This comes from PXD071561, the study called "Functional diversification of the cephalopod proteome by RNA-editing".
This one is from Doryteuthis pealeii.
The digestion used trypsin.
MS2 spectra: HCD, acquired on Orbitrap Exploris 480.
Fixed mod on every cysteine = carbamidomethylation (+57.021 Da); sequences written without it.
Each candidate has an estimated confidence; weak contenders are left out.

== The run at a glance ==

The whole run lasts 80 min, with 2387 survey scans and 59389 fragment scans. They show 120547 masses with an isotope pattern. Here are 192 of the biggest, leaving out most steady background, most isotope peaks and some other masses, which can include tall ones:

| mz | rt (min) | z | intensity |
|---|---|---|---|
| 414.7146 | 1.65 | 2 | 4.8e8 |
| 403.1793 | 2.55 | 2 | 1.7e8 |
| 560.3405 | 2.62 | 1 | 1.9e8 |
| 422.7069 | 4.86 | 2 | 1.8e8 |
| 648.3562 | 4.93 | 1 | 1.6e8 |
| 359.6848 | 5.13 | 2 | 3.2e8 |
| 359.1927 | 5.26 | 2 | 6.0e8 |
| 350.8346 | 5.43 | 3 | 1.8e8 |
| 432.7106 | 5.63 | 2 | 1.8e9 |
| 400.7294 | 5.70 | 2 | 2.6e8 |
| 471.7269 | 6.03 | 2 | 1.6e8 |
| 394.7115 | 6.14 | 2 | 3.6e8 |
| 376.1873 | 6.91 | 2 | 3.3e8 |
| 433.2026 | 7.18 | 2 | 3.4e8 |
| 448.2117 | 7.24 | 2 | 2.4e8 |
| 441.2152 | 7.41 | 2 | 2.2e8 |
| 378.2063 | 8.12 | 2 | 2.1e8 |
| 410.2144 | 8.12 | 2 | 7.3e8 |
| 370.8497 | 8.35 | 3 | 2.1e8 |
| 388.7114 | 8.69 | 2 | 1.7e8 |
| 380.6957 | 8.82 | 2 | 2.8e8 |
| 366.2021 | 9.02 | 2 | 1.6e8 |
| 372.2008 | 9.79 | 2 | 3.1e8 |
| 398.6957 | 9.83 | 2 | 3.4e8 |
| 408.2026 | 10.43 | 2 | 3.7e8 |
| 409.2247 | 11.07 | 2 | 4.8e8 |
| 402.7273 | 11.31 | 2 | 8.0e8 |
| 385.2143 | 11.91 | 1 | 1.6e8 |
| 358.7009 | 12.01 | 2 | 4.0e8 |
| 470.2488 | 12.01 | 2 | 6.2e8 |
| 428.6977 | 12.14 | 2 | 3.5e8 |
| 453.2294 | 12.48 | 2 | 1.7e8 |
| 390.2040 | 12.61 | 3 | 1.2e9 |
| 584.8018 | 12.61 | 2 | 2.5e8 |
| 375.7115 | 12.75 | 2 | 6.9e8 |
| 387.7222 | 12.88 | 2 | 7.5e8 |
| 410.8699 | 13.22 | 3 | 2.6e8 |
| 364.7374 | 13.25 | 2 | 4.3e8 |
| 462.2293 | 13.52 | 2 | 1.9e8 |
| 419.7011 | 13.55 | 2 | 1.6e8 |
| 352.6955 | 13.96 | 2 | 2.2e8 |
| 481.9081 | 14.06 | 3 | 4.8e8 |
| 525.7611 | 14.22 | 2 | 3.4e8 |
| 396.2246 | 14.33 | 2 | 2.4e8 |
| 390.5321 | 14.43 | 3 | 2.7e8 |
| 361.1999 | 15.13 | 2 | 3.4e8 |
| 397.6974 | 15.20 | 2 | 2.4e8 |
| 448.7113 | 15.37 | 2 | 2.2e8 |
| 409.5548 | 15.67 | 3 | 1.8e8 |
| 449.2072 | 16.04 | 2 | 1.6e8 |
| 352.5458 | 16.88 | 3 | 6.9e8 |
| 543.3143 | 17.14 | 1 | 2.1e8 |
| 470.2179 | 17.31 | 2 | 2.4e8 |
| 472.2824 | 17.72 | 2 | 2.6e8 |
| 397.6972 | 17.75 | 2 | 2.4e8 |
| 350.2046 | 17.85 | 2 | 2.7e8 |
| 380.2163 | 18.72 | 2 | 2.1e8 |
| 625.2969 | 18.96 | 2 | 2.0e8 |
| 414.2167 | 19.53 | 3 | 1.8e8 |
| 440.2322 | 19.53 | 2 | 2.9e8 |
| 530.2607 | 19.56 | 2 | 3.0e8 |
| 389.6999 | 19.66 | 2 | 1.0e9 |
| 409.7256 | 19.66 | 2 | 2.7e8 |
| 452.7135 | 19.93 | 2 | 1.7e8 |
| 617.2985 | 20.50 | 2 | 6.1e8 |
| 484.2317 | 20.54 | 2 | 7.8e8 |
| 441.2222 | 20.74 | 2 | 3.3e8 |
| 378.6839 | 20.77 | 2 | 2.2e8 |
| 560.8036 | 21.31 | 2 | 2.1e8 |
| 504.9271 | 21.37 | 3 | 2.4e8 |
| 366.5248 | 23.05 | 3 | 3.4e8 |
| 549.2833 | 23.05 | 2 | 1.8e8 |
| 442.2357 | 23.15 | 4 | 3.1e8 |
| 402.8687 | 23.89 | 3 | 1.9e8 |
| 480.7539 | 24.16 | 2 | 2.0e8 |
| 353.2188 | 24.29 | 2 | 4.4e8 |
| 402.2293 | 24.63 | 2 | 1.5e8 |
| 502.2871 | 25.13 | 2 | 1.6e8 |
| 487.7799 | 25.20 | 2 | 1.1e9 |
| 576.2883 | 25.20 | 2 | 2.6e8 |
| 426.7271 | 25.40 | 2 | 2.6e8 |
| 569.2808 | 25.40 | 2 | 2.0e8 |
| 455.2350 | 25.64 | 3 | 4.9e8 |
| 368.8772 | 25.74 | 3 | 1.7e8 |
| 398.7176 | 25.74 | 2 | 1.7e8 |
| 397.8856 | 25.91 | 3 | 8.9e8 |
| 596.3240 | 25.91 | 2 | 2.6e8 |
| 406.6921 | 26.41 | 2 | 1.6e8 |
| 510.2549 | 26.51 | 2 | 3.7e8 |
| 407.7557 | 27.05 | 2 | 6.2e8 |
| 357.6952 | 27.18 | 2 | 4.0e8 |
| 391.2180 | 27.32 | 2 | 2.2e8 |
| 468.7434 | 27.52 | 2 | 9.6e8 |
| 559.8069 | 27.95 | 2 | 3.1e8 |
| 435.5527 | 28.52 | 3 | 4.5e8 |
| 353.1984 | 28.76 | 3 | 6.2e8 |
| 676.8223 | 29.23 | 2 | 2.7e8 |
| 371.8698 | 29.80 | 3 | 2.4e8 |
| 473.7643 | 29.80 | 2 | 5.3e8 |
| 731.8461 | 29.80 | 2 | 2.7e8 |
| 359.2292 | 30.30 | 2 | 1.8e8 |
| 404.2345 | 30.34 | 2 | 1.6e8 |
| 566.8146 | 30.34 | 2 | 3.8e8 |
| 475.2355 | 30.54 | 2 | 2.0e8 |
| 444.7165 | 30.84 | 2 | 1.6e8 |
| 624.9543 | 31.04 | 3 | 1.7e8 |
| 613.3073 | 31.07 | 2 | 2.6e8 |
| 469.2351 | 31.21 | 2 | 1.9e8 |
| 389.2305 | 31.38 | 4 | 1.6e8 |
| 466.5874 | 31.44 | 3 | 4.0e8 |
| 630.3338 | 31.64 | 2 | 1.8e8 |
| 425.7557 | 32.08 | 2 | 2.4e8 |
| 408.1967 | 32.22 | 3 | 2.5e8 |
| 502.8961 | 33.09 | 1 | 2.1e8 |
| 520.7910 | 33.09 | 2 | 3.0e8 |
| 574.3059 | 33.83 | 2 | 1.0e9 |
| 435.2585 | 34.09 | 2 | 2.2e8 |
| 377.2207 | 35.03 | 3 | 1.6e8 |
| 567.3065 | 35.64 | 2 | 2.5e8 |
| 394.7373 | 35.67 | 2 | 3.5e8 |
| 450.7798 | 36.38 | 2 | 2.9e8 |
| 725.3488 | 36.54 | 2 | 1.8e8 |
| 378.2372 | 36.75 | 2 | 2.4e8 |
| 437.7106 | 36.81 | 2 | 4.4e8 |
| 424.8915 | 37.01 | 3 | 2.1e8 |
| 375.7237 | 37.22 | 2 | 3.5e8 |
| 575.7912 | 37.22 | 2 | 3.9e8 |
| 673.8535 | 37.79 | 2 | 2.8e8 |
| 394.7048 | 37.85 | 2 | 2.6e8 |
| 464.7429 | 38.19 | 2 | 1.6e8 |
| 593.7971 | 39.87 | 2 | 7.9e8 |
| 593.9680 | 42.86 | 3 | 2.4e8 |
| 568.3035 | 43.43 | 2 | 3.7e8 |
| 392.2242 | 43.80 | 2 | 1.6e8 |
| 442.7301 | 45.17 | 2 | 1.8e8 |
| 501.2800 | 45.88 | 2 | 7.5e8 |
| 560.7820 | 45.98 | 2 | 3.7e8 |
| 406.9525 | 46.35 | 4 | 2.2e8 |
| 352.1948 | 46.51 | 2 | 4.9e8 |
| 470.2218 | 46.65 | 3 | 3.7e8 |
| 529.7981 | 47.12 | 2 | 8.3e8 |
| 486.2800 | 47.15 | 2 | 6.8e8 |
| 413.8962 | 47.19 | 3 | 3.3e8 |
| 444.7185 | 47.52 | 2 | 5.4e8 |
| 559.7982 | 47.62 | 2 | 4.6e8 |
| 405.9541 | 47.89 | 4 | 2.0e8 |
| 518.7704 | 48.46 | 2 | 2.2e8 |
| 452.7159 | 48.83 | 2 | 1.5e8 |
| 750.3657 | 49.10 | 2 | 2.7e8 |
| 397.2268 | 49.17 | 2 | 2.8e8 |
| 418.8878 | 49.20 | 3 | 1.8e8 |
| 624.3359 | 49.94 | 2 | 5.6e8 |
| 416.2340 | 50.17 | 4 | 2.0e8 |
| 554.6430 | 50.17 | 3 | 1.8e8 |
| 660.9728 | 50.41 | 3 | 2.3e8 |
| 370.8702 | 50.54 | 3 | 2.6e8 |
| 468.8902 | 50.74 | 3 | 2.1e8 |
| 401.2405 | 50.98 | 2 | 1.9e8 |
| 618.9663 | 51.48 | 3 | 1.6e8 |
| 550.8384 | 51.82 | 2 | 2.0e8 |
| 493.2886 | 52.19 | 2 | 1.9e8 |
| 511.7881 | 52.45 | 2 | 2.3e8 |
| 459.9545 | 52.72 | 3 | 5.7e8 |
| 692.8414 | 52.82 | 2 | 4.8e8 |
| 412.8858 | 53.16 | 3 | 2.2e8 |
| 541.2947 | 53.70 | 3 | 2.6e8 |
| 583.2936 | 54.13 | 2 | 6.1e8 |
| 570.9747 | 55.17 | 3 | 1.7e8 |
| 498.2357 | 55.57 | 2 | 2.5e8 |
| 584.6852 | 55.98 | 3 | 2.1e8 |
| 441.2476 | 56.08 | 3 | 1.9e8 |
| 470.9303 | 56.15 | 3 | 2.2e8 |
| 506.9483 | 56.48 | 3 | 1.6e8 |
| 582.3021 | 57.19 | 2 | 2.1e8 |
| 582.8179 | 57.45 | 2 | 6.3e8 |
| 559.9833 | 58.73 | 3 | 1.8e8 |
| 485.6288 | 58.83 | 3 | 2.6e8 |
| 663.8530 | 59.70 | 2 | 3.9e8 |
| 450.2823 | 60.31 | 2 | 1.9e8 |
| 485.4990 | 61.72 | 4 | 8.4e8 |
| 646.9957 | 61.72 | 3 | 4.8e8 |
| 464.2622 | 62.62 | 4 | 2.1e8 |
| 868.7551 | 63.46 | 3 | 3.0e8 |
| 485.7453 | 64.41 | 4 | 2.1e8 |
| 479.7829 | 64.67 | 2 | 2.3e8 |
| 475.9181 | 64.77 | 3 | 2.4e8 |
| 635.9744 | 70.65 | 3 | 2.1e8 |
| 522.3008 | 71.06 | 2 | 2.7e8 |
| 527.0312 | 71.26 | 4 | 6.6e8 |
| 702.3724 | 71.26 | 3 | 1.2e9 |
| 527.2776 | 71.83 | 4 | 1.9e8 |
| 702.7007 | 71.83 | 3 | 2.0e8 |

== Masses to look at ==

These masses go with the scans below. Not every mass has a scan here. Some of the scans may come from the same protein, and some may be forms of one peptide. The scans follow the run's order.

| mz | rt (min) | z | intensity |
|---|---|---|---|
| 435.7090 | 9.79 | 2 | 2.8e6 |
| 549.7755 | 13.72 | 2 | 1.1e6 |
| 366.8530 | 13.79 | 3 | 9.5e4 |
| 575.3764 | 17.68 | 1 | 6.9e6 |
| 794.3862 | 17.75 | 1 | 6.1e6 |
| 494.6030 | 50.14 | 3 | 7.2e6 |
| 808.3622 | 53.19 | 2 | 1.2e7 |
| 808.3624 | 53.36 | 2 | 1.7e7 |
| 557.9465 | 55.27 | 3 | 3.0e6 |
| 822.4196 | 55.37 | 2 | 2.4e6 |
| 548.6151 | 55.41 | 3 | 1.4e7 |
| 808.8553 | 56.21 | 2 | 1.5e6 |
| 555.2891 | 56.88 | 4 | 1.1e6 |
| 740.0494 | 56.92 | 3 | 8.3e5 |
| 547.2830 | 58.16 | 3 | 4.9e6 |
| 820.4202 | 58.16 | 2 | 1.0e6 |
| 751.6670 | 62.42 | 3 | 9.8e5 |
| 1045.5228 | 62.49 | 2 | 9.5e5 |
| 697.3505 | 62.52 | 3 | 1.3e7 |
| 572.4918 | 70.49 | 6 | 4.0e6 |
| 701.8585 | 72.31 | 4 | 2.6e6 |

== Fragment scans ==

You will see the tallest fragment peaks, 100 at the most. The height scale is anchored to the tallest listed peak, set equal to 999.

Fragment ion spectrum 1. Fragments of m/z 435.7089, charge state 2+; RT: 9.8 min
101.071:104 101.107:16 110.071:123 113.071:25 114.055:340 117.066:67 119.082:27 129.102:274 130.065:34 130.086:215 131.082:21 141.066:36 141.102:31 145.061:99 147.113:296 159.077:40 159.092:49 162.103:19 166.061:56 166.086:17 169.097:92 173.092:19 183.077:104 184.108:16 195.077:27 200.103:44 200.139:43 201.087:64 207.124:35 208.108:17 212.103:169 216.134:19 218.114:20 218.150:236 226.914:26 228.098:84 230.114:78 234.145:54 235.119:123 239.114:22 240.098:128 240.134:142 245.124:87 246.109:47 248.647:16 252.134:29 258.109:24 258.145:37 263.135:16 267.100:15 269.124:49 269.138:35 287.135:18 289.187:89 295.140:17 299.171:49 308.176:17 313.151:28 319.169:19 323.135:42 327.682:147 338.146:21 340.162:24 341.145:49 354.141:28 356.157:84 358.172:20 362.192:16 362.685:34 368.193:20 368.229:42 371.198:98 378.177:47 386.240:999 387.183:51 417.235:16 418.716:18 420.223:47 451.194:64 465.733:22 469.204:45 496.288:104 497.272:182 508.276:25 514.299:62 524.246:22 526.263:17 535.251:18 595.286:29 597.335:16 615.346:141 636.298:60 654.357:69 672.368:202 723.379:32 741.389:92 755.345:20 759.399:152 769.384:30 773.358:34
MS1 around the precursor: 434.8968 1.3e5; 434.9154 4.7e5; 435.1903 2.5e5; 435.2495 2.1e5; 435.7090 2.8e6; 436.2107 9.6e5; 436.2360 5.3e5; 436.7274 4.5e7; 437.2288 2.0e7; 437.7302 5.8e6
Call: PHTDWSK
Estimated probability: 99%
Runners-up: none
Protein: Synapsin-1 (O76323, Doryteuthis pealeii)
Fragment matches: y1 147.113; y1-H2O 129.102; y1-NH3 130.086; imm. H 110.071; b2 235.119; b4 451.194; y5 636.298; y2 234.145; y6 2+ 387.183; imm. W 159.092; y3 420.223; y6-H2O 2+ 378.177; a2 207.124; y6 773.358; y6-H2O 755.345; y2-H2O 216.134; y4 535.251; imm. K 101.107

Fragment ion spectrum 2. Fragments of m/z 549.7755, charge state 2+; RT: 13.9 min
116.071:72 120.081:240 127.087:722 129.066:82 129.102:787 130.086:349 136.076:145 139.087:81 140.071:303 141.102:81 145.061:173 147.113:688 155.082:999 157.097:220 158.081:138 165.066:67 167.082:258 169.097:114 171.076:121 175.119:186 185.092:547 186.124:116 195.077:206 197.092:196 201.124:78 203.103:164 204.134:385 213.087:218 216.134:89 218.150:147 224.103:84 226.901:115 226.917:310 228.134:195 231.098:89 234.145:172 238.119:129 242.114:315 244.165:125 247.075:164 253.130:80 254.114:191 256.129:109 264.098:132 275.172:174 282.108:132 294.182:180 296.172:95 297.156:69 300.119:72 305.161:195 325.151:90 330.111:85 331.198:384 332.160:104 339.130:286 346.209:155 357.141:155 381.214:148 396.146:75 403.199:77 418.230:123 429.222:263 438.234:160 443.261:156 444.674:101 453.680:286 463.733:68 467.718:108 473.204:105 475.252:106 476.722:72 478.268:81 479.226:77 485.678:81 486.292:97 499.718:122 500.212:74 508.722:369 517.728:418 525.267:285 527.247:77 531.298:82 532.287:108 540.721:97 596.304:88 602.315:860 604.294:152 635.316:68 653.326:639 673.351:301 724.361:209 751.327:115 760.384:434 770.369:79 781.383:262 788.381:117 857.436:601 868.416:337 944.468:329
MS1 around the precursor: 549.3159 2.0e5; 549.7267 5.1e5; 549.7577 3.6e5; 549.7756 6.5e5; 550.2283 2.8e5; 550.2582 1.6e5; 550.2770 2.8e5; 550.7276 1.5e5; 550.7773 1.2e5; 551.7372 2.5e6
Call: GPSPSAPSSPSK
Estimated probability: 99%
Runners-up: none
Protein: Synapsin-1 (O76323, Doryteuthis pealeii)
Fragment matches: b2 155.082; y6 602.315; y1-H2O 129.102; a2 127.087; y1 147.113; y9 857.436; y8 760.384; y3 331.198; y1-NH3 130.086; y10 944.468; b3 242.114; y7 673.351; y9 2+ 429.222; y2 234.145; PSA-H2O internal 238.119; y4 418.230; PSA internal 256.129; y2-H2O 216.134; b3-H2O 224.103; PSAPSS internal 527.247; b6-H2O 479.226; y10-H2O 2+ 463.733

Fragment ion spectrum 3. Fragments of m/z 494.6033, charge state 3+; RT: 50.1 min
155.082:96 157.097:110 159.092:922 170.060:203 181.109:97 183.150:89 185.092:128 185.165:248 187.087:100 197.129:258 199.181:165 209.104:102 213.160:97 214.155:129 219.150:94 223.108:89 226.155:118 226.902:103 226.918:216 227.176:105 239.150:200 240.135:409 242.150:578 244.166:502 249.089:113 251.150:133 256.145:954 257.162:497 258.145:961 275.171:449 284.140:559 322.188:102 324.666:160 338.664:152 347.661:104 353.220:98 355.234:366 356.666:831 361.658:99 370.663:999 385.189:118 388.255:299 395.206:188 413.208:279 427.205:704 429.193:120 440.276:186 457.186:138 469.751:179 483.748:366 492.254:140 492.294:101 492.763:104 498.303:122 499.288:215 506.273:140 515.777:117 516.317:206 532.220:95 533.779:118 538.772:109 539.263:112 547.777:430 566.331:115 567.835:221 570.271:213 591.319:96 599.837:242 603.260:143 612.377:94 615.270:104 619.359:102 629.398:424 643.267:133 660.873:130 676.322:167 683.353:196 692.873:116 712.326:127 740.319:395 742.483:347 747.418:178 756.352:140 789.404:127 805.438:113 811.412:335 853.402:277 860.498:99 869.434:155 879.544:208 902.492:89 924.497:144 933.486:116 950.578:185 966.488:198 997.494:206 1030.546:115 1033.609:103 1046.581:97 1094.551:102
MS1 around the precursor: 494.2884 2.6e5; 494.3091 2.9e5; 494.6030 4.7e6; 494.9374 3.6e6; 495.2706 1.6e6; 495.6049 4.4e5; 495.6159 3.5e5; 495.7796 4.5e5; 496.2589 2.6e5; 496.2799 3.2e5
Call: PWTM[+15.9949]AHLIQIQK
Estimated probability: 99%
Runners-up: none
Protein: Synapsin-1 (O76323, Doryteuthis pealeii)
Fragment matches: b6 2+ 370.663; y2-NH3 258.145; a2 256.145; imm. W 159.092; b7 2+ 427.205; IQ internal 242.150; b2 284.140; y2-H2O 257.162; y2 275.171; b9 2+ 547.777; y5 629.398; b6 740.319; LIQ internal 355.234; b8 2+ 483.748; y6 742.483; y3 388.255; b7 853.402; y10 2+ 599.837; y10-CH4SO 2+ 567.835; y4-NH3 499.288; y7 879.544; y4 516.317; b8 966.488; y7 2+ 440.276; y8 950.578; b6-CH4SO 676.322; LI-CO internal 199.181; b5 603.260; TM[+15.9949]AH internal 457.186; HL internal 251.150; y11-CH4SO 2+ 660.873; IQ-CO internal 214.155; a6 712.326; b7-CH4SO 789.404; y4-H2O 498.303; b3 385.189; y11 2+ 692.873; b9-CH4SO 1030.546; TM[+15.9949] internal 249.089; b9-NH3 2+ 539.263; b9-H2O 2+ 538.772; LI internal 227.176; AH internal 209.104; AHL internal 322.188; b9 1094.551; HLIQ internal 492.294; b6-H2O 2+ 361.658; AH-CO internal 181.109; y10-NH3 2+ 591.319; b4 532.220; y5-NH3 612.377; b8-CH4SO 902.492

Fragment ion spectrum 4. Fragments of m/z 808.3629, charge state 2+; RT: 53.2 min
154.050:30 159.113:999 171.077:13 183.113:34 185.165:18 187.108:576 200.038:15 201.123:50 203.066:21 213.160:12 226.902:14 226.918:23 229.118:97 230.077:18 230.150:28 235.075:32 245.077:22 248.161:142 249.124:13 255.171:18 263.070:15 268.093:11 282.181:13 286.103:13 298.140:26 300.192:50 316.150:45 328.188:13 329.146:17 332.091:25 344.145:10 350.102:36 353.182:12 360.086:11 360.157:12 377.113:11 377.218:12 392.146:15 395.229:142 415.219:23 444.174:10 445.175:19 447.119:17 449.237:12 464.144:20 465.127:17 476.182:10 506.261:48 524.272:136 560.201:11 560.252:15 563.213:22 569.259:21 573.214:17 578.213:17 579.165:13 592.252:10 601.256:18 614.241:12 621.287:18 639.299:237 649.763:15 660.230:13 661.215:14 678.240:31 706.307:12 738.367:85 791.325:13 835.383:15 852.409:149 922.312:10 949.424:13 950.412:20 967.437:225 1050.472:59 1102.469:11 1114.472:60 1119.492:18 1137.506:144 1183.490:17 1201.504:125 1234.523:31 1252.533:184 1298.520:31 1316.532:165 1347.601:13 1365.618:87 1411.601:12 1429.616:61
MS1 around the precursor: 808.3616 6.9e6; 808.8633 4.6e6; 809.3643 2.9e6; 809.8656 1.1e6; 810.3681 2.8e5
Call: SVLDSM[+15.9949]DNVDEFTK
Estimated probability: 99%
Runners-up: none
Protein: SNAP-type protein (Q25391, Doryteuthis pealeii)
Fragment matches: a2 159.113; b2 187.108; y5 639.299; y8 967.437; y11-CH4SO 1252.533; y11 1316.532; y7 852.409; y10-CH4SO 1137.506; y2 248.161; y3 395.229; y4 524.272; y10 1201.504; LD internal 229.118; y12-CH4SO 1365.618; y6 738.367; y12 1429.616; y9 1114.472; y9-CH4SO 1050.472; b3 300.192; LD-CO internal 201.123; y4-H2O 506.261; LDS internal 316.150; DSM[+15.9949] internal 350.102; SM[+15.9949] internal 235.075; y11-H2O 1298.520; y2-H2O 230.150; LDS-H2O internal 298.140; DSM[+15.9949]-H2O internal 332.091; b4 415.219; DE internal 245.077; DS internal 203.066; y10-CH4SO 2+ 569.259; y8-NH3 950.412; SM[+15.9949]DN internal 464.144; y5-H2O 621.287; y10 2+ 601.256; DN internal 230.077; VL-CO internal 185.165; DSM[+15.9949]D internal 465.127; y10-H2O 1183.490; DNV internal 329.146; y11-H2O 2+ 649.763; DEF internal 392.146; y7-NH3 835.383; M[+15.9949]D internal 263.070; b3-H2O 282.181; FT internal 249.124; y8-H2O 949.424; VLD internal 328.188; VL internal 213.160; y3-H2O 377.218; y12-H2O 2+ 706.307; y12-H2O 1411.601; M[+15.9949]DN internal 377.113; M[+15.9949]DNV internal 476.182; DNVD internal 444.174; y10-H2O 2+ 592.252; VDE internal 344.145

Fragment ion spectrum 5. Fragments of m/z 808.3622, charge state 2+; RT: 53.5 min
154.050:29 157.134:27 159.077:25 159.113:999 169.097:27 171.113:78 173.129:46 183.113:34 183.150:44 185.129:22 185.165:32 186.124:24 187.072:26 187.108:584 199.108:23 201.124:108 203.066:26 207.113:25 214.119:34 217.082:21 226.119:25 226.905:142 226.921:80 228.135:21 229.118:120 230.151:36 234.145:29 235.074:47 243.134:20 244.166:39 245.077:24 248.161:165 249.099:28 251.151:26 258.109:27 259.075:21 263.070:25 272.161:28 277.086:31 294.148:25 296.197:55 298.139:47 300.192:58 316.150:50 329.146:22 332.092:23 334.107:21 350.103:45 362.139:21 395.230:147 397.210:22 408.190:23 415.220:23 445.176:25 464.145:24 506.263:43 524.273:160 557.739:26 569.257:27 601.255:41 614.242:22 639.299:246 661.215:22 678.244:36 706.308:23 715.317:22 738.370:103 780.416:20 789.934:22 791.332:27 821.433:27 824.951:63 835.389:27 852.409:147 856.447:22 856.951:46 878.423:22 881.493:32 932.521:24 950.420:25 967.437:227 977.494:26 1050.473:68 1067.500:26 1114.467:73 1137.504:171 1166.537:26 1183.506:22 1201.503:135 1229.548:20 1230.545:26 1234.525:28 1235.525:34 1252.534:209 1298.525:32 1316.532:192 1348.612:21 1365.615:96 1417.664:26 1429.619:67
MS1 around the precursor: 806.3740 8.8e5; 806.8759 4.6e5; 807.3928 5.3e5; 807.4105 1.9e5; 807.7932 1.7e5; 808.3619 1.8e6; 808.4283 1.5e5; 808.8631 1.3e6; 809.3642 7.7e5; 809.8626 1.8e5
The same precursor as scan 4 and at about the same time. Shared peaks include that scan's y6, y7, y8, y9, y10, y10 2+, y11 and y12.
Call: SVLDSM[+15.9949]DNVDEFTK
Estimated probability: 99%
Runners-up: none
Protein: SNAP-type protein (Q25391, Doryteuthis pealeii)
Fragment matches: a2 159.113; b2 187.108; y5 639.299; y8 967.437; y11-CH4SO 1252.534; y11 1316.532; y10-CH4SO 1137.504; y2 248.161; y4 524.273; y3 395.230; y7 852.409; y10 1201.503; LD internal 229.118; LD-CO internal 201.124; y6 738.370; y12-CH4SO 1365.615; y9 1114.467; y9-CH4SO 1050.473; y12 1429.619; b3 300.192; LDS internal 316.150; LDS-H2O internal 298.139; SM[+15.9949] internal 235.074; DSM[+15.9949] internal 350.103; y4-H2O 506.263; y10 2+ 601.255; y2-H2O 230.151; NV internal 214.119; y11-H2O 1298.525; b2-H2O 169.097; y7-NH3 835.389; y10-CH4SO 2+ 569.257; DS internal 203.066; y9 2+ 557.739; y8-NH3 950.420; M[+15.9949]D internal 263.070; SM[+15.9949]DN internal 464.145; NV-CO internal 186.124; DE internal 245.077; y12-H2O 2+ 706.308; b4 415.220; DSM[+15.9949]-H2O internal 332.092; DNV internal 329.146; y10-H2O 1183.506; y12 2+ 715.317; b4-H2O 397.210; DE-CO internal 217.082

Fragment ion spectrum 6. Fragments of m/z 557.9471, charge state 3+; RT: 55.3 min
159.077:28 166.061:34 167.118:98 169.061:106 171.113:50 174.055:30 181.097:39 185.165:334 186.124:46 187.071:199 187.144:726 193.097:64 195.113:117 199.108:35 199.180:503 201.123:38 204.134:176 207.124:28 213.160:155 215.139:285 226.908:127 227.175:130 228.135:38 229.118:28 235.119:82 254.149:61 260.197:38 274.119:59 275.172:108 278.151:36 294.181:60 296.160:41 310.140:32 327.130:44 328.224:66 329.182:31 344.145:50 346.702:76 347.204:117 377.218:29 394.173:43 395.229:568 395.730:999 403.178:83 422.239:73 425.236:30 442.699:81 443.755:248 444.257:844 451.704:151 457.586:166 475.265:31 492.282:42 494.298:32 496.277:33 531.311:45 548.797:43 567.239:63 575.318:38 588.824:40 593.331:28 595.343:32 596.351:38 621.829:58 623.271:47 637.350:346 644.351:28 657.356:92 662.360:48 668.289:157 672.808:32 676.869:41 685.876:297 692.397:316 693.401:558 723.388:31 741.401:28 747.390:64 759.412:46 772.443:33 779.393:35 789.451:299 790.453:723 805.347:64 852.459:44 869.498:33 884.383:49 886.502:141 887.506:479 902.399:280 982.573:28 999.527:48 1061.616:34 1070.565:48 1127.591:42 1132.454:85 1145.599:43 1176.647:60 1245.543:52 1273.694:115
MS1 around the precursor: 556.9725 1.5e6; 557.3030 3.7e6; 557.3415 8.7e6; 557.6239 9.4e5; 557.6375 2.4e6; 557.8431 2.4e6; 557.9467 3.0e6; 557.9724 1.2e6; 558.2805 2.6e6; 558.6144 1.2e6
Call: TLLVIDDPHTDW[+31.9898]SK
Estimated probability: 65%
Runners-up: something else - 35%
Protein: Synapsin-1 (O76323, Doryteuthis pealeii), if the peptide is right
Fragment matches: a2 187.144; b2 215.139; y7 902.399; y5 668.289; y7 2+ 451.704; y9 1132.454; y6 2+ 403.178; y7-H2O 2+ 442.699; b3 328.224; y6 805.347; y4 567.239; y10 1245.543; y7-H2O 884.383; y10 2+ 623.271; y6-H2O 2+ 394.173; y11 2+ 672.808

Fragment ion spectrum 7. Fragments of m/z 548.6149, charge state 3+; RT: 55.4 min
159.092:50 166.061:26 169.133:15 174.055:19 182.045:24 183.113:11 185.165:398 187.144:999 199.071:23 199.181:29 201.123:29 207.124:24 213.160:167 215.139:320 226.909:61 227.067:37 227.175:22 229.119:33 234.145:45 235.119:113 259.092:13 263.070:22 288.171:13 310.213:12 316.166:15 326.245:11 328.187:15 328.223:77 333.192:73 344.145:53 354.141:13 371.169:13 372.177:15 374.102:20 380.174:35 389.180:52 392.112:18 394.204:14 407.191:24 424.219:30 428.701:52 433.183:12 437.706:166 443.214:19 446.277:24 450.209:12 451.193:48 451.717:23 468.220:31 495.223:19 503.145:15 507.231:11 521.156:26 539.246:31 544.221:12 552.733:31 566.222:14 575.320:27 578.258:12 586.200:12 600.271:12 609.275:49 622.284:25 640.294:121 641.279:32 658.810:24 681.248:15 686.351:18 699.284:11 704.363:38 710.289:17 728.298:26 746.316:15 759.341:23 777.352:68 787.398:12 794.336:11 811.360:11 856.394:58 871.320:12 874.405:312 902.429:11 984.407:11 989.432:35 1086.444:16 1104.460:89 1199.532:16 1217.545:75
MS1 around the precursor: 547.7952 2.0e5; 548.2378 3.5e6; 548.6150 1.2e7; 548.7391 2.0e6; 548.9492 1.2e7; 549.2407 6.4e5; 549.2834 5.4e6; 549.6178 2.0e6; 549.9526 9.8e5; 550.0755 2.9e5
Call: TLLVIDDPHTDW[+3.9949]SK
Estimated probability: 90%
Runners-up: none
Protein: Synapsin-1 (O76323, Doryteuthis pealeii)
Fragment matches: a2 187.144; LV-CO internal 185.165; b2 215.139; y7 874.405; LV internal 213.160; y7 2+ 437.706; y5 640.294; PH internal 235.119; y9 1104.460; b3 328.223; y10 1217.545; y6 777.352; y7-H2O 856.394; IDD internal 344.145; y6 2+ 389.180; y7-H2O 2+ 428.701; imm. W 159.092; y10 2+ 609.275; DPHT internal 451.193; y2 234.145; y8 989.432; y6-H2O 2+ 380.174; ID internal 229.119; y9 2+ 552.733; y4 539.246; y3 424.219; ID-CO internal 201.123; LL-CO internal 199.181; PHTDW[+3.9949]S internal 728.298; y5-H2O 622.284; PH-CO internal 207.124; y3-NH3 407.191; y11 2+ 658.810; y6-H2O 759.341; LL internal 227.175; VIDD internal 443.214; y8 2+ 495.223; y9-H2O 1086.444; y10-H2O 1199.532; VID internal 328.187; HTD internal 354.141; y10-H2O 2+ 600.271; b3-H2O 310.213; y9-NH3 2+ 544.221; LLV internal 326.245

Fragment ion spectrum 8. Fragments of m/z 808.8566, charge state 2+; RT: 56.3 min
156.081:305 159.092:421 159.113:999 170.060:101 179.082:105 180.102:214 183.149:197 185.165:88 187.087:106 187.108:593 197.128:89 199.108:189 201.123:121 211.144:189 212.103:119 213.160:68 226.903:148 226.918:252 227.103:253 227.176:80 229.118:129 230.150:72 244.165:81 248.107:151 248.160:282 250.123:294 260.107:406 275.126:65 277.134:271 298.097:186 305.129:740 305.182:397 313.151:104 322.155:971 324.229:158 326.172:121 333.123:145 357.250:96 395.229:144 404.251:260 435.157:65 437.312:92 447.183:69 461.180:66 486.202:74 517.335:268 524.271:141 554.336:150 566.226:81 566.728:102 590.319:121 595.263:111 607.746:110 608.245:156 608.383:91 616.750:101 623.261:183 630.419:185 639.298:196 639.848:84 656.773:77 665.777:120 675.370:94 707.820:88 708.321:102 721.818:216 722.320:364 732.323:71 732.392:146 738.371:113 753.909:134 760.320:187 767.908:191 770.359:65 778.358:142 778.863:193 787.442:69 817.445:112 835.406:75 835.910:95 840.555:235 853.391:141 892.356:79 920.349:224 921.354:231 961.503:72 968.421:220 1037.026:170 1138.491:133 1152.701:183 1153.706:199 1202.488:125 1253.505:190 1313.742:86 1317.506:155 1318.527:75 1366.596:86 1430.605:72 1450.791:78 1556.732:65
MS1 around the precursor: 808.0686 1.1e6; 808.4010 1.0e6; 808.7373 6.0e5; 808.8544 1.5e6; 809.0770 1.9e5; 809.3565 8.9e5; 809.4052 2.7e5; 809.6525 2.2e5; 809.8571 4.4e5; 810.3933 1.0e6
Compared with scan 4, this peptide measures about 0.99 Da heavier. Recurring here: scan 4's b2, y2, y3, y4, y5 and y6. Moved by the same mass: that scan's y7 to 853.391, y8 to 968.421, y10 to 1202.488, y11 to 1317.506, y12 to 1430.605.
Call: SVLDSM[+15.9949]DN[+0.9840]VDEFTK
Estimated probability: 99%
Runners-up: none
Protein: SNAP-type protein (Q25391, Doryteuthis pealeii)
Fragment matches: a2 159.113; b2 187.108; y2 248.160; y8 968.421; y5 639.298; y11 1317.506; y3 395.229; y7 853.391; y4 524.271; y10-CH4SO 1138.491; y10 1202.488; y6 738.371; y12-CH4SO 1366.596; y12 1430.605; y2-H2O 230.150

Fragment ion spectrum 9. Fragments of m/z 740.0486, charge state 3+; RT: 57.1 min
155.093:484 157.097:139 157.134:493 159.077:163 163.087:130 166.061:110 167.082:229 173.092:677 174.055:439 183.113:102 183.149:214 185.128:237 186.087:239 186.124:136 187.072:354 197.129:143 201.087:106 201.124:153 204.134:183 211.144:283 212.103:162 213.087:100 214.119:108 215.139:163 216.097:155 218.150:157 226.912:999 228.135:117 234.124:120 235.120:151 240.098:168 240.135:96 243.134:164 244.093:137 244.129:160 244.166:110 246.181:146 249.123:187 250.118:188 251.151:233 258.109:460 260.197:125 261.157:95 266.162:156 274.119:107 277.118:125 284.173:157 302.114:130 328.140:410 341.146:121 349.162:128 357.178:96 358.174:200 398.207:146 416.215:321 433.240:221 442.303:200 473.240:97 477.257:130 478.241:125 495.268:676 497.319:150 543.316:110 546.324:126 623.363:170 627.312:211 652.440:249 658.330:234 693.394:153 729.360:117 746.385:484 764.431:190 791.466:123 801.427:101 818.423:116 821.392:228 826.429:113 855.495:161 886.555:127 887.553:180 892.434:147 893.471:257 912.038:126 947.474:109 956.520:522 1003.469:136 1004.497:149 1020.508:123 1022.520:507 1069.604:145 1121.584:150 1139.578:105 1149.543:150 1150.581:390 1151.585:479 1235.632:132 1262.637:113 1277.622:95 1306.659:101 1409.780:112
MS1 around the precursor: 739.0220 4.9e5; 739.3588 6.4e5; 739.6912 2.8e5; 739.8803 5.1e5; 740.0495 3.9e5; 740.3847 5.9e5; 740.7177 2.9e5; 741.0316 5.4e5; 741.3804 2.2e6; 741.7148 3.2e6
Call: KVGAENFPLIEQAYYPNHK
Estimated probability: 99%
Runners-up: none
Protein: Synapsin-1 (O76323, Doryteuthis pealeii)
Fragment matches: y4 495.268; b9 956.520; b7 746.385; b2-NH3 211.144; y5 658.330; y6 821.392; y2 284.173; y2-H2O 266.162; y9 1149.543; y7 892.434; b10 1069.604; y8-NH3 1003.469; y4-H2O 477.257; y4-NH3 478.241; y8 1020.508; b7-NH3 729.360; y10 1262.637

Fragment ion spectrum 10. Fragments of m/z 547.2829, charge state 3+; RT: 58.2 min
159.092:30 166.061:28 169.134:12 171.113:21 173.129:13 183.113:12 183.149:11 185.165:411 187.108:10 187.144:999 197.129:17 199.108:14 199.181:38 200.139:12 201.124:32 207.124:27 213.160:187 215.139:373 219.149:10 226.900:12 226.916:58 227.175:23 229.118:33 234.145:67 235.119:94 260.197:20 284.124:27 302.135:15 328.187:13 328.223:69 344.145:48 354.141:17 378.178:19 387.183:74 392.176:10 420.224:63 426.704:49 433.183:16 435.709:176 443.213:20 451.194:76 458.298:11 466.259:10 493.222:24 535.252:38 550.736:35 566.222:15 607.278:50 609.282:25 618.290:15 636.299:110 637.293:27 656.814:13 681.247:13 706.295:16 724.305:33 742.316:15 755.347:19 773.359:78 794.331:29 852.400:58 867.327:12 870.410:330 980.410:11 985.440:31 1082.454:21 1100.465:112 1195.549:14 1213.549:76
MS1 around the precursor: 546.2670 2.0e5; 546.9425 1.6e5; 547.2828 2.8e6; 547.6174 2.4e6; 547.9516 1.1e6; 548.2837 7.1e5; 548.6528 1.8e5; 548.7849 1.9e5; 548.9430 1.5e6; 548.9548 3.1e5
Compared with scan 7, this peptide measures about 4.00 Da lighter. Shared peaks include that scan's b2, b3 and y2. Moved by the same mass, divided by the ion's charge: that scan's y3 to 420.224, y4 to 535.252, y5 to 636.299, y6 to 773.359, y6 2+ to 387.183.
Call: TLLVIDDPHTDWSK
Estimated probability: 99%
Runners-up: none
Protein: Synapsin-1 (O76323, Doryteuthis pealeii)
Fragment matches: a2 187.144; LV-CO internal 185.165; b2 215.139; y7 870.410; LV internal 213.160; y7 2+ 435.709; y9 1100.465; y5 636.299; PH internal 235.119; y6 773.359; y10 1213.549; DPHT internal 451.194; y6 2+ 387.183; b3 328.223; y2 234.145; y3 420.224; y7-H2O 852.400; y10 2+ 607.278; y7-H2O 2+ 426.704; IDD internal 344.145; LL-CO internal 199.181; y4 535.252; y9 2+ 550.736; ID internal 229.118; PHTDWS internal 724.305; ID-CO internal 201.124; y8 985.440; imm. W 159.092; PH-CO internal 207.124; y8 2+ 493.222; LL internal 227.175; y9-H2O 1082.454; VIDD internal 443.213; y6-H2O 755.347; y6-H2O 2+ 378.178; b2-H2O 197.129; HTD internal 354.141; y5-H2O 618.290; y10-H2O 1195.549; y11 2+ 656.814; VID internal 328.187

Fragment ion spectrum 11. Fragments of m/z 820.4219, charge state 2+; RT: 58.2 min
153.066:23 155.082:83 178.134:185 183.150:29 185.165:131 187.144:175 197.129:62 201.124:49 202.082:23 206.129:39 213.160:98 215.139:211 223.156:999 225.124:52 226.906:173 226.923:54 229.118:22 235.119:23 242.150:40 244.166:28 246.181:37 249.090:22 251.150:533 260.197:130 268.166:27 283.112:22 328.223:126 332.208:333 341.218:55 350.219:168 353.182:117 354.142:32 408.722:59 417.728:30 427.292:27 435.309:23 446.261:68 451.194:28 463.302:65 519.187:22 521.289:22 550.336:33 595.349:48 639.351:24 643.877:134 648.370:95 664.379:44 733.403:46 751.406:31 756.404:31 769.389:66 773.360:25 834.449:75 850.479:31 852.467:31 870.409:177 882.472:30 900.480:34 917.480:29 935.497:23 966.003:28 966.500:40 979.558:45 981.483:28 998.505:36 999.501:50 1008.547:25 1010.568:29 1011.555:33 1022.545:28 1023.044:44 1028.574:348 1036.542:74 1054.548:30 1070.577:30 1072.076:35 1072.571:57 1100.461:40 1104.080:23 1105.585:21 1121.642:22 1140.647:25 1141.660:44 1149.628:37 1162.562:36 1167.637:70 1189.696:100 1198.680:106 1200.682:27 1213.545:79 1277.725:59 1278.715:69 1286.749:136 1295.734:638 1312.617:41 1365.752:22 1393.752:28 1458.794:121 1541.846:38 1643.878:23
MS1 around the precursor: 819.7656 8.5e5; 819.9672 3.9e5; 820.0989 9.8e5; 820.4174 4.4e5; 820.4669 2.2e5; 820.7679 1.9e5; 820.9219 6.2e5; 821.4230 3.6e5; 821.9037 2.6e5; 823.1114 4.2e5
The same neutral mass as scan 10, at another charge and at about the same time. The peaks in common include scan 10's b2, b3, y6, y7, y9 and y10.
Call: TLLVIDDPHTDWSK
Estimated probability: 90%
Runners-up: none
Protein: Synapsin-1 (O76323, Doryteuthis pealeii)
Fragment matches: b2 215.139; y7 870.409; a2 187.144; b3 328.223; y10 1213.545; b2-H2O 197.129; y11 1312.617; y9 1100.461; b4 427.292; y6 773.360; b10 1105.585

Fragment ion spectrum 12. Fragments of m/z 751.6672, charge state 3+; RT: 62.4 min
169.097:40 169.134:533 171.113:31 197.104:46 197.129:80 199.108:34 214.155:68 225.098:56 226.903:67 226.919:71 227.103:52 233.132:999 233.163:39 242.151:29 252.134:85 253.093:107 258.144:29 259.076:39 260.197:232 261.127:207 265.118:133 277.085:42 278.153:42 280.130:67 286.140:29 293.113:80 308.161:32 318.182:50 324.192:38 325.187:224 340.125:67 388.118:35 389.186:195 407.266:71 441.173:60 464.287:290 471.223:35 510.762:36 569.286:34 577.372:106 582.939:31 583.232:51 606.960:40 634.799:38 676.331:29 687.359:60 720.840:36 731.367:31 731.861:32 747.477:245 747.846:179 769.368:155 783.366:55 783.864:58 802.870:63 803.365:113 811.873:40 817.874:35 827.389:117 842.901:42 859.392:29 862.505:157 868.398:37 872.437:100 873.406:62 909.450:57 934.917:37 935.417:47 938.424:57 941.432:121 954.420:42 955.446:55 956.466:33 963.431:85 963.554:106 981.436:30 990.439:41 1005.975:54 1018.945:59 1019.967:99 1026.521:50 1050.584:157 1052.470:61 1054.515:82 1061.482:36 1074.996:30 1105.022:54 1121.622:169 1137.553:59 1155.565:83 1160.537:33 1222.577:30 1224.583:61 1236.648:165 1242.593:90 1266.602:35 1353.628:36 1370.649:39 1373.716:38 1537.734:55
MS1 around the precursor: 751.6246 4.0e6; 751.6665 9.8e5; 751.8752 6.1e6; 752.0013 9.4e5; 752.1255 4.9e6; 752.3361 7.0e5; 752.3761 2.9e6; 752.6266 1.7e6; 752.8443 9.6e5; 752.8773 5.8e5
Call: YEEM[+15.9949]FPAFSDSRECN[+0.9840]LLK
Estimated probability: 70%
Runners-up: something else - 30%
Protein: SNAP-type protein (Q25391, Doryteuthis pealeii), if the peptide is right
Fragment matches: y2 260.197; y13 2+ 769.368; a2 265.118; b2 293.113; y13 1537.734; y14 2+ 842.901; y12 2+ 720.840; y8 2+ 510.762; y10 1222.577

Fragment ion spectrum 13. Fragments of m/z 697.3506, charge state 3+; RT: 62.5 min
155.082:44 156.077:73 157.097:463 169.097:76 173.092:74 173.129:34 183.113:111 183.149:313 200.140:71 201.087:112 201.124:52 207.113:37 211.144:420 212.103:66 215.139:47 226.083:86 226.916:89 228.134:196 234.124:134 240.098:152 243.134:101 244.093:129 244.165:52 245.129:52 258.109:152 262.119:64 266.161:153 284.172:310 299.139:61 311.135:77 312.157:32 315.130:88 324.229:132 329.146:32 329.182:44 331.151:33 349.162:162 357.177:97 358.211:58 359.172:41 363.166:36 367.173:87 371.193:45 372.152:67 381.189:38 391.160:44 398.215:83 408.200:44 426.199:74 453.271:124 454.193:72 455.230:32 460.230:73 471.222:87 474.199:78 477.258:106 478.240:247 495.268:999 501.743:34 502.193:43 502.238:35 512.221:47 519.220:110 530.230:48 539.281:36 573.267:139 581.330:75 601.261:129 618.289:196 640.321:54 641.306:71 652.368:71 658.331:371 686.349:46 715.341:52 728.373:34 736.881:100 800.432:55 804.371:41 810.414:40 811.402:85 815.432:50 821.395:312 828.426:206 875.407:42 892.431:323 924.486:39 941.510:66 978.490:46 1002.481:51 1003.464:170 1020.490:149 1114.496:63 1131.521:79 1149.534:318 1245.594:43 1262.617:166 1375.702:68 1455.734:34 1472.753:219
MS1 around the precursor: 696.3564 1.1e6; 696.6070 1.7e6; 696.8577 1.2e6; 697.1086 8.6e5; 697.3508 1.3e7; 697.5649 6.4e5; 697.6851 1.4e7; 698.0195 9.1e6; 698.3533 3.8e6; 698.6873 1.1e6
Against scan 9, the neutral mass is about 128.09 Da lighter. Recurring here: scan 9's y2, y4, y5, y6, y7, y8, y9 and y10. Moved by the same mass: scan 9's b7 to 618.289 (b6 here), b9 to 828.426 (b8 here), b10 to 941.510 (b9 here).
Call: VGAENFPLIEQAYYPNHK
Estimated probability: 99%
Runners-up: none
Protein: Synapsin-1 (O76323, Doryteuthis pealeii)
Fragment matches: y4 495.268; b2 157.097; PL internal 211.144; y5 658.331; y7 892.431; y9 1149.534; PL-CO internal 183.149; y6 821.395; y2 284.172; y4-NH3 478.240; y12 1472.753; b8 828.426; b6 618.289; b3 228.134; y8-NH3 1003.464; y10 1262.617; PNH internal 349.162; y2-H2O 266.161; EQ internal 258.109; EQ-H2O internal 240.098; y8 1020.490; NF-CO internal 234.124; PLI internal 324.229; EN internal 244.093; b6-NH3 601.261; PLIE internal 453.271; AE internal 201.087; y4-H2O 477.258; IE internal 243.134; y12 2+ 736.881; b4 357.177; AEN internal 315.130; b5 471.222; EN-H2O internal 226.083; b8-NH3 811.402; y3 398.215; y9-H2O 1131.521; EQA-H2O internal 311.135; PLIEQ internal 581.330; AE-CO internal 173.092; b5-NH3 454.193; a3 200.140; PLIEQA internal 652.368; y5-NH3 641.306; y11 1375.702; GAEN internal 372.152; b9 941.510; PN internal 212.103; NF internal 262.119; FPL internal 358.211; a8 800.432; FP internal 245.129; b7 715.341; IE-CO internal 215.139; IEQ internal 371.193; a4 329.182; ENF internal 391.160; y10-NH3 1245.594; y7-NH3 875.407; y6-NH3 804.371; NFP internal 359.172; y13 2+ 810.414; b9-NH3 924.486; y3-NH3 381.189; QAY internal 363.166; y8-NH3 2+ 502.238; y12-NH3 2+ 728.373; y12-NH3 1455.734; EQA internal 329.146

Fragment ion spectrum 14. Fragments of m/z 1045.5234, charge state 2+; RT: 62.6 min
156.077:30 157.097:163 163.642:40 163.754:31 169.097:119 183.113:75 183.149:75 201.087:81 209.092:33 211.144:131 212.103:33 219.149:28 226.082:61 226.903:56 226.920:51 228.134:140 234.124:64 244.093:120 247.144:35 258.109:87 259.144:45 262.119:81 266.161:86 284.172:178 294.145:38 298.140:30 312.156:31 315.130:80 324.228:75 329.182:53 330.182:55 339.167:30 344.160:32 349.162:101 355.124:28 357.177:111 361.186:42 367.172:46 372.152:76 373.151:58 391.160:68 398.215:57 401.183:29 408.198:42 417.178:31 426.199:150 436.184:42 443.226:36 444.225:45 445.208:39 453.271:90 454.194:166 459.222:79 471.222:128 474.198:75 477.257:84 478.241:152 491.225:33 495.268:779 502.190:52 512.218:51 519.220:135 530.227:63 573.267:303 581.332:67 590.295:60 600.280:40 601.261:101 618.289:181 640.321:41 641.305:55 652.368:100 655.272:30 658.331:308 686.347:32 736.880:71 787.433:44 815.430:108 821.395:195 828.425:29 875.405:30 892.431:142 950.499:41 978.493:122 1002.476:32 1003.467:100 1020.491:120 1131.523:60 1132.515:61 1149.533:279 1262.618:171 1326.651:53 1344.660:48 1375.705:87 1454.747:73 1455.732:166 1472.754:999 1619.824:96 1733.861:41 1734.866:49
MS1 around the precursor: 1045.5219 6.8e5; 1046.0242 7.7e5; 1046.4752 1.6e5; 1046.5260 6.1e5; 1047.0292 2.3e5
The same neutral mass as scan 13, in a different charge state and at about the same time. The peaks in common include scan 13's y6, y7, y8, y9, y10, y11, y12 and y12 2+.
Call: VGAENFPLIEQAYYPNHK
Estimated probability: 99%
Runners-up: none
Protein: Synapsin-1 (O76323, Doryteuthis pealeii)
Fragment matches: y12 1472.754; y4 495.268; y5 658.331; y9 1149.533; y6 821.395; b6 618.289; y2 284.172; y10 1262.618; b5-NH3 454.194; y12-NH3 1455.732; b2 157.097; y4-NH3 478.241; y7 892.431; b3 228.134; PL internal 211.144; b5 471.222; y8 1020.491; EN internal 244.093; b4 357.177; b6-NH3 601.261; PNH internal 349.162; PLIEQA internal 652.368; y8-NH3 1003.467; y13 1619.824; PLIE internal 453.271; y11 1375.705; EQ internal 258.109; y2-H2O 266.161; y4-H2O 477.257; AE internal 201.087; NF internal 262.119; AEN internal 315.130; GAEN internal 372.152; PL-CO internal 183.149; PLI internal 324.228; y12-H2O 1454.747; y12 2+ 736.880; ENF internal 391.160; PLIEQ internal 581.332; NF-CO internal 234.124; EN-H2O internal 226.082; y9-NH3 1132.515; a6 590.295; y9-H2O 1131.523; ENF-H2O internal 373.151; y3 398.215; y5-NH3 641.305; a4 329.182; y14 M+1 1734.866; y14 1733.861; b6-H2O 600.280; a5 443.226; PN internal 212.103; y7-NH3 875.405; b4-H2O 339.167; b8 828.425

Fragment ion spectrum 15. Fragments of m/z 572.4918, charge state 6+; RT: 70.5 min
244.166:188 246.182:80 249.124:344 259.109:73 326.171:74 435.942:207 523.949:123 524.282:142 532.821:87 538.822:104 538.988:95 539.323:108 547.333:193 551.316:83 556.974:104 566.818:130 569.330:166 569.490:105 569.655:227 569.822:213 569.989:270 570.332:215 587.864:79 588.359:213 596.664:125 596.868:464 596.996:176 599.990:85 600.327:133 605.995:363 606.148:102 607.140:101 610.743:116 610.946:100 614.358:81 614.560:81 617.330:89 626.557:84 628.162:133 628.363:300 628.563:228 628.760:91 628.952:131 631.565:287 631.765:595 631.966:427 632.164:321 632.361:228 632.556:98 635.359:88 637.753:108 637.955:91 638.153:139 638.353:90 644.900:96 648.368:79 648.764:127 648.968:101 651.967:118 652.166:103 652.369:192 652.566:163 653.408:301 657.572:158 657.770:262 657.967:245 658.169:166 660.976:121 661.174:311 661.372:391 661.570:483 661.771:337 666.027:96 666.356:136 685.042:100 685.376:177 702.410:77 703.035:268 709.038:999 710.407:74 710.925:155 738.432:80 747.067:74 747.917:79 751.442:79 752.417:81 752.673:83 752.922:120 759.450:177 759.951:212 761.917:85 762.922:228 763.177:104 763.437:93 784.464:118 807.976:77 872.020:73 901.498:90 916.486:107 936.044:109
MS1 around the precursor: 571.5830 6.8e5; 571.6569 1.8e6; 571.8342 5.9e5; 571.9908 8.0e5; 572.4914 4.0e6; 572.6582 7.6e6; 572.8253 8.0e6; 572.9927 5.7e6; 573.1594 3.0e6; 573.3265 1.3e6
Call: no confident match

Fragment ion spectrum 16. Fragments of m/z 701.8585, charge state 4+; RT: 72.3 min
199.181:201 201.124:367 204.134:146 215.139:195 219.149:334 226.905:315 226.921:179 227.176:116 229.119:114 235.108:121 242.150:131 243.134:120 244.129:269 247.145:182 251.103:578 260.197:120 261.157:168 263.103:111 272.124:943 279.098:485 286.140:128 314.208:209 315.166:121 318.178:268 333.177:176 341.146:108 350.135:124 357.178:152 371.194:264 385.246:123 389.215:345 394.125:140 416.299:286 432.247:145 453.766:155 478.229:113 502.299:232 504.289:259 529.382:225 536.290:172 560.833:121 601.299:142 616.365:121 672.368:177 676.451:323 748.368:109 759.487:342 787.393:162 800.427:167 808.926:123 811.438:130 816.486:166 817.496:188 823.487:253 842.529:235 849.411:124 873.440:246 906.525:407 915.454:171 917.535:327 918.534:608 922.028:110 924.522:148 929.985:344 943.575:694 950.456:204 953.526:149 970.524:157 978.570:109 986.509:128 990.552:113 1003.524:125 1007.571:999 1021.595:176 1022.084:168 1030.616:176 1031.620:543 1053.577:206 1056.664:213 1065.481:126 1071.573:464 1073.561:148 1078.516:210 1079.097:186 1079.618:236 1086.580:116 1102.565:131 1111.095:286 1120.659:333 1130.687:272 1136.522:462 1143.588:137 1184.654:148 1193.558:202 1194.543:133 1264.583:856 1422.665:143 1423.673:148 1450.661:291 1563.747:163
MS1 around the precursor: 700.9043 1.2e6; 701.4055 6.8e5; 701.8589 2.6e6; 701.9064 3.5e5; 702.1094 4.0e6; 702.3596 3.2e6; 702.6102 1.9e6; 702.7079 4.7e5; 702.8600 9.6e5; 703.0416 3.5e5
Call: AVADYDSISRLDQWLTM[+15.9949]M[+15.9949]FLRIK
Estimated probability: 99%
Runners-up: none
Protein: SNAP-type protein (Q25391, Doryteuthis pealeii)
Fragment matches: y8-CH4SO 1007.571; y8 1071.573; y7-CH4SO 906.525; y6-CH4SO 759.487; y9-CH4SO 1120.659; y5 676.451; y3 416.299; y8-CH4SO 2+ 504.289; y6 823.487; y4 529.382; b10 1078.516; y8 2+ 536.290; y7 970.524; b4 357.178; y9 1184.654; b3 242.150; y2 260.197

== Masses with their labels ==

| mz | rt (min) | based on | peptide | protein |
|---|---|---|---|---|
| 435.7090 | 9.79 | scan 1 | PHTDWSK | Synapsin-1 (O76323) |
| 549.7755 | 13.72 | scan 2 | GPSPSAPSSPSK | Synapsin-1 (O76323) |
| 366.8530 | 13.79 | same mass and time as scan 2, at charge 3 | GPSPSAPSSPSK | Synapsin-1 (O76323) |
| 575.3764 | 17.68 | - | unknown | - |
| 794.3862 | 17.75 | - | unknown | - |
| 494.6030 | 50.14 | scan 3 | PWTM[+15.9949]AHLIQIQK | Synapsin-1 (O76323) |
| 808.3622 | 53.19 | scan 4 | SVLDSM[+15.9949]DNVDEFTK | SNAP-type protein (Q25391) |
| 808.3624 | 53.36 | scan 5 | SVLDSM[+15.9949]DNVDEFTK | SNAP-type protein (Q25391) |
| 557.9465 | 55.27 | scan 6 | TLLVIDDPHTDW[+31.9898]SK (uncertain) | Synapsin-1 (O76323), if the peptide is right |
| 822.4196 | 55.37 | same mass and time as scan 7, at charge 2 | TLLVIDDPHTDW[+3.9949]SK | Synapsin-1 (O76323) |
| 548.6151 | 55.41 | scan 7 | TLLVIDDPHTDW[+3.9949]SK | Synapsin-1 (O76323) |
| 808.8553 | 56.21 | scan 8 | SVLDSM[+15.9949]DN[+0.9840]VDEFTK | SNAP-type protein (Q25391) |
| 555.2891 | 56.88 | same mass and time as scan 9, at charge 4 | KVGAENFPLIEQAYYPNHK | Synapsin-1 (O76323) |
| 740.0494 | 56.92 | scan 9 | KVGAENFPLIEQAYYPNHK | Synapsin-1 (O76323) |
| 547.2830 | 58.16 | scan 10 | TLLVIDDPHTDWSK | Synapsin-1 (O76323) |
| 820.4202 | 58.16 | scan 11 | TLLVIDDPHTDWSK | Synapsin-1 (O76323) |
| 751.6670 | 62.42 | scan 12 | YEEM[+15.9949]FPAFSDSRECN[+0.9840]LLK (uncertain) | SNAP-type protein (Q25391), if the peptide is right |
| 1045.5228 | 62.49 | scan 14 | VGAENFPLIEQAYYPNHK | Synapsin-1 (O76323) |
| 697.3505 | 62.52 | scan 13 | VGAENFPLIEQAYYPNHK | Synapsin-1 (O76323) |
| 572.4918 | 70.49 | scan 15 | unknown | - |
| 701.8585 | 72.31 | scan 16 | AVADYDSISRLDQWLTM[+15.9949]M[+15.9949]FLRIK | SNAP-type protein (Q25391) |

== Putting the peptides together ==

- Scans 1, 2, 3, 7, 9, 10, 11, 13 and 14: 6 peptides of Synapsin-1 (O76323, Doryteuthis pealeii). These scans cover residues 58-69, 94-107 and 203-233 of its 503 residues. Scan 6 may belong here too.
- Scans 4, 5, 8 and 16: 2 peptides of SNAP-type protein (Q25391, Doryteuthis pealeii). These scans cover residues 244-280 of its 294 residues. Scan 12 may belong here too.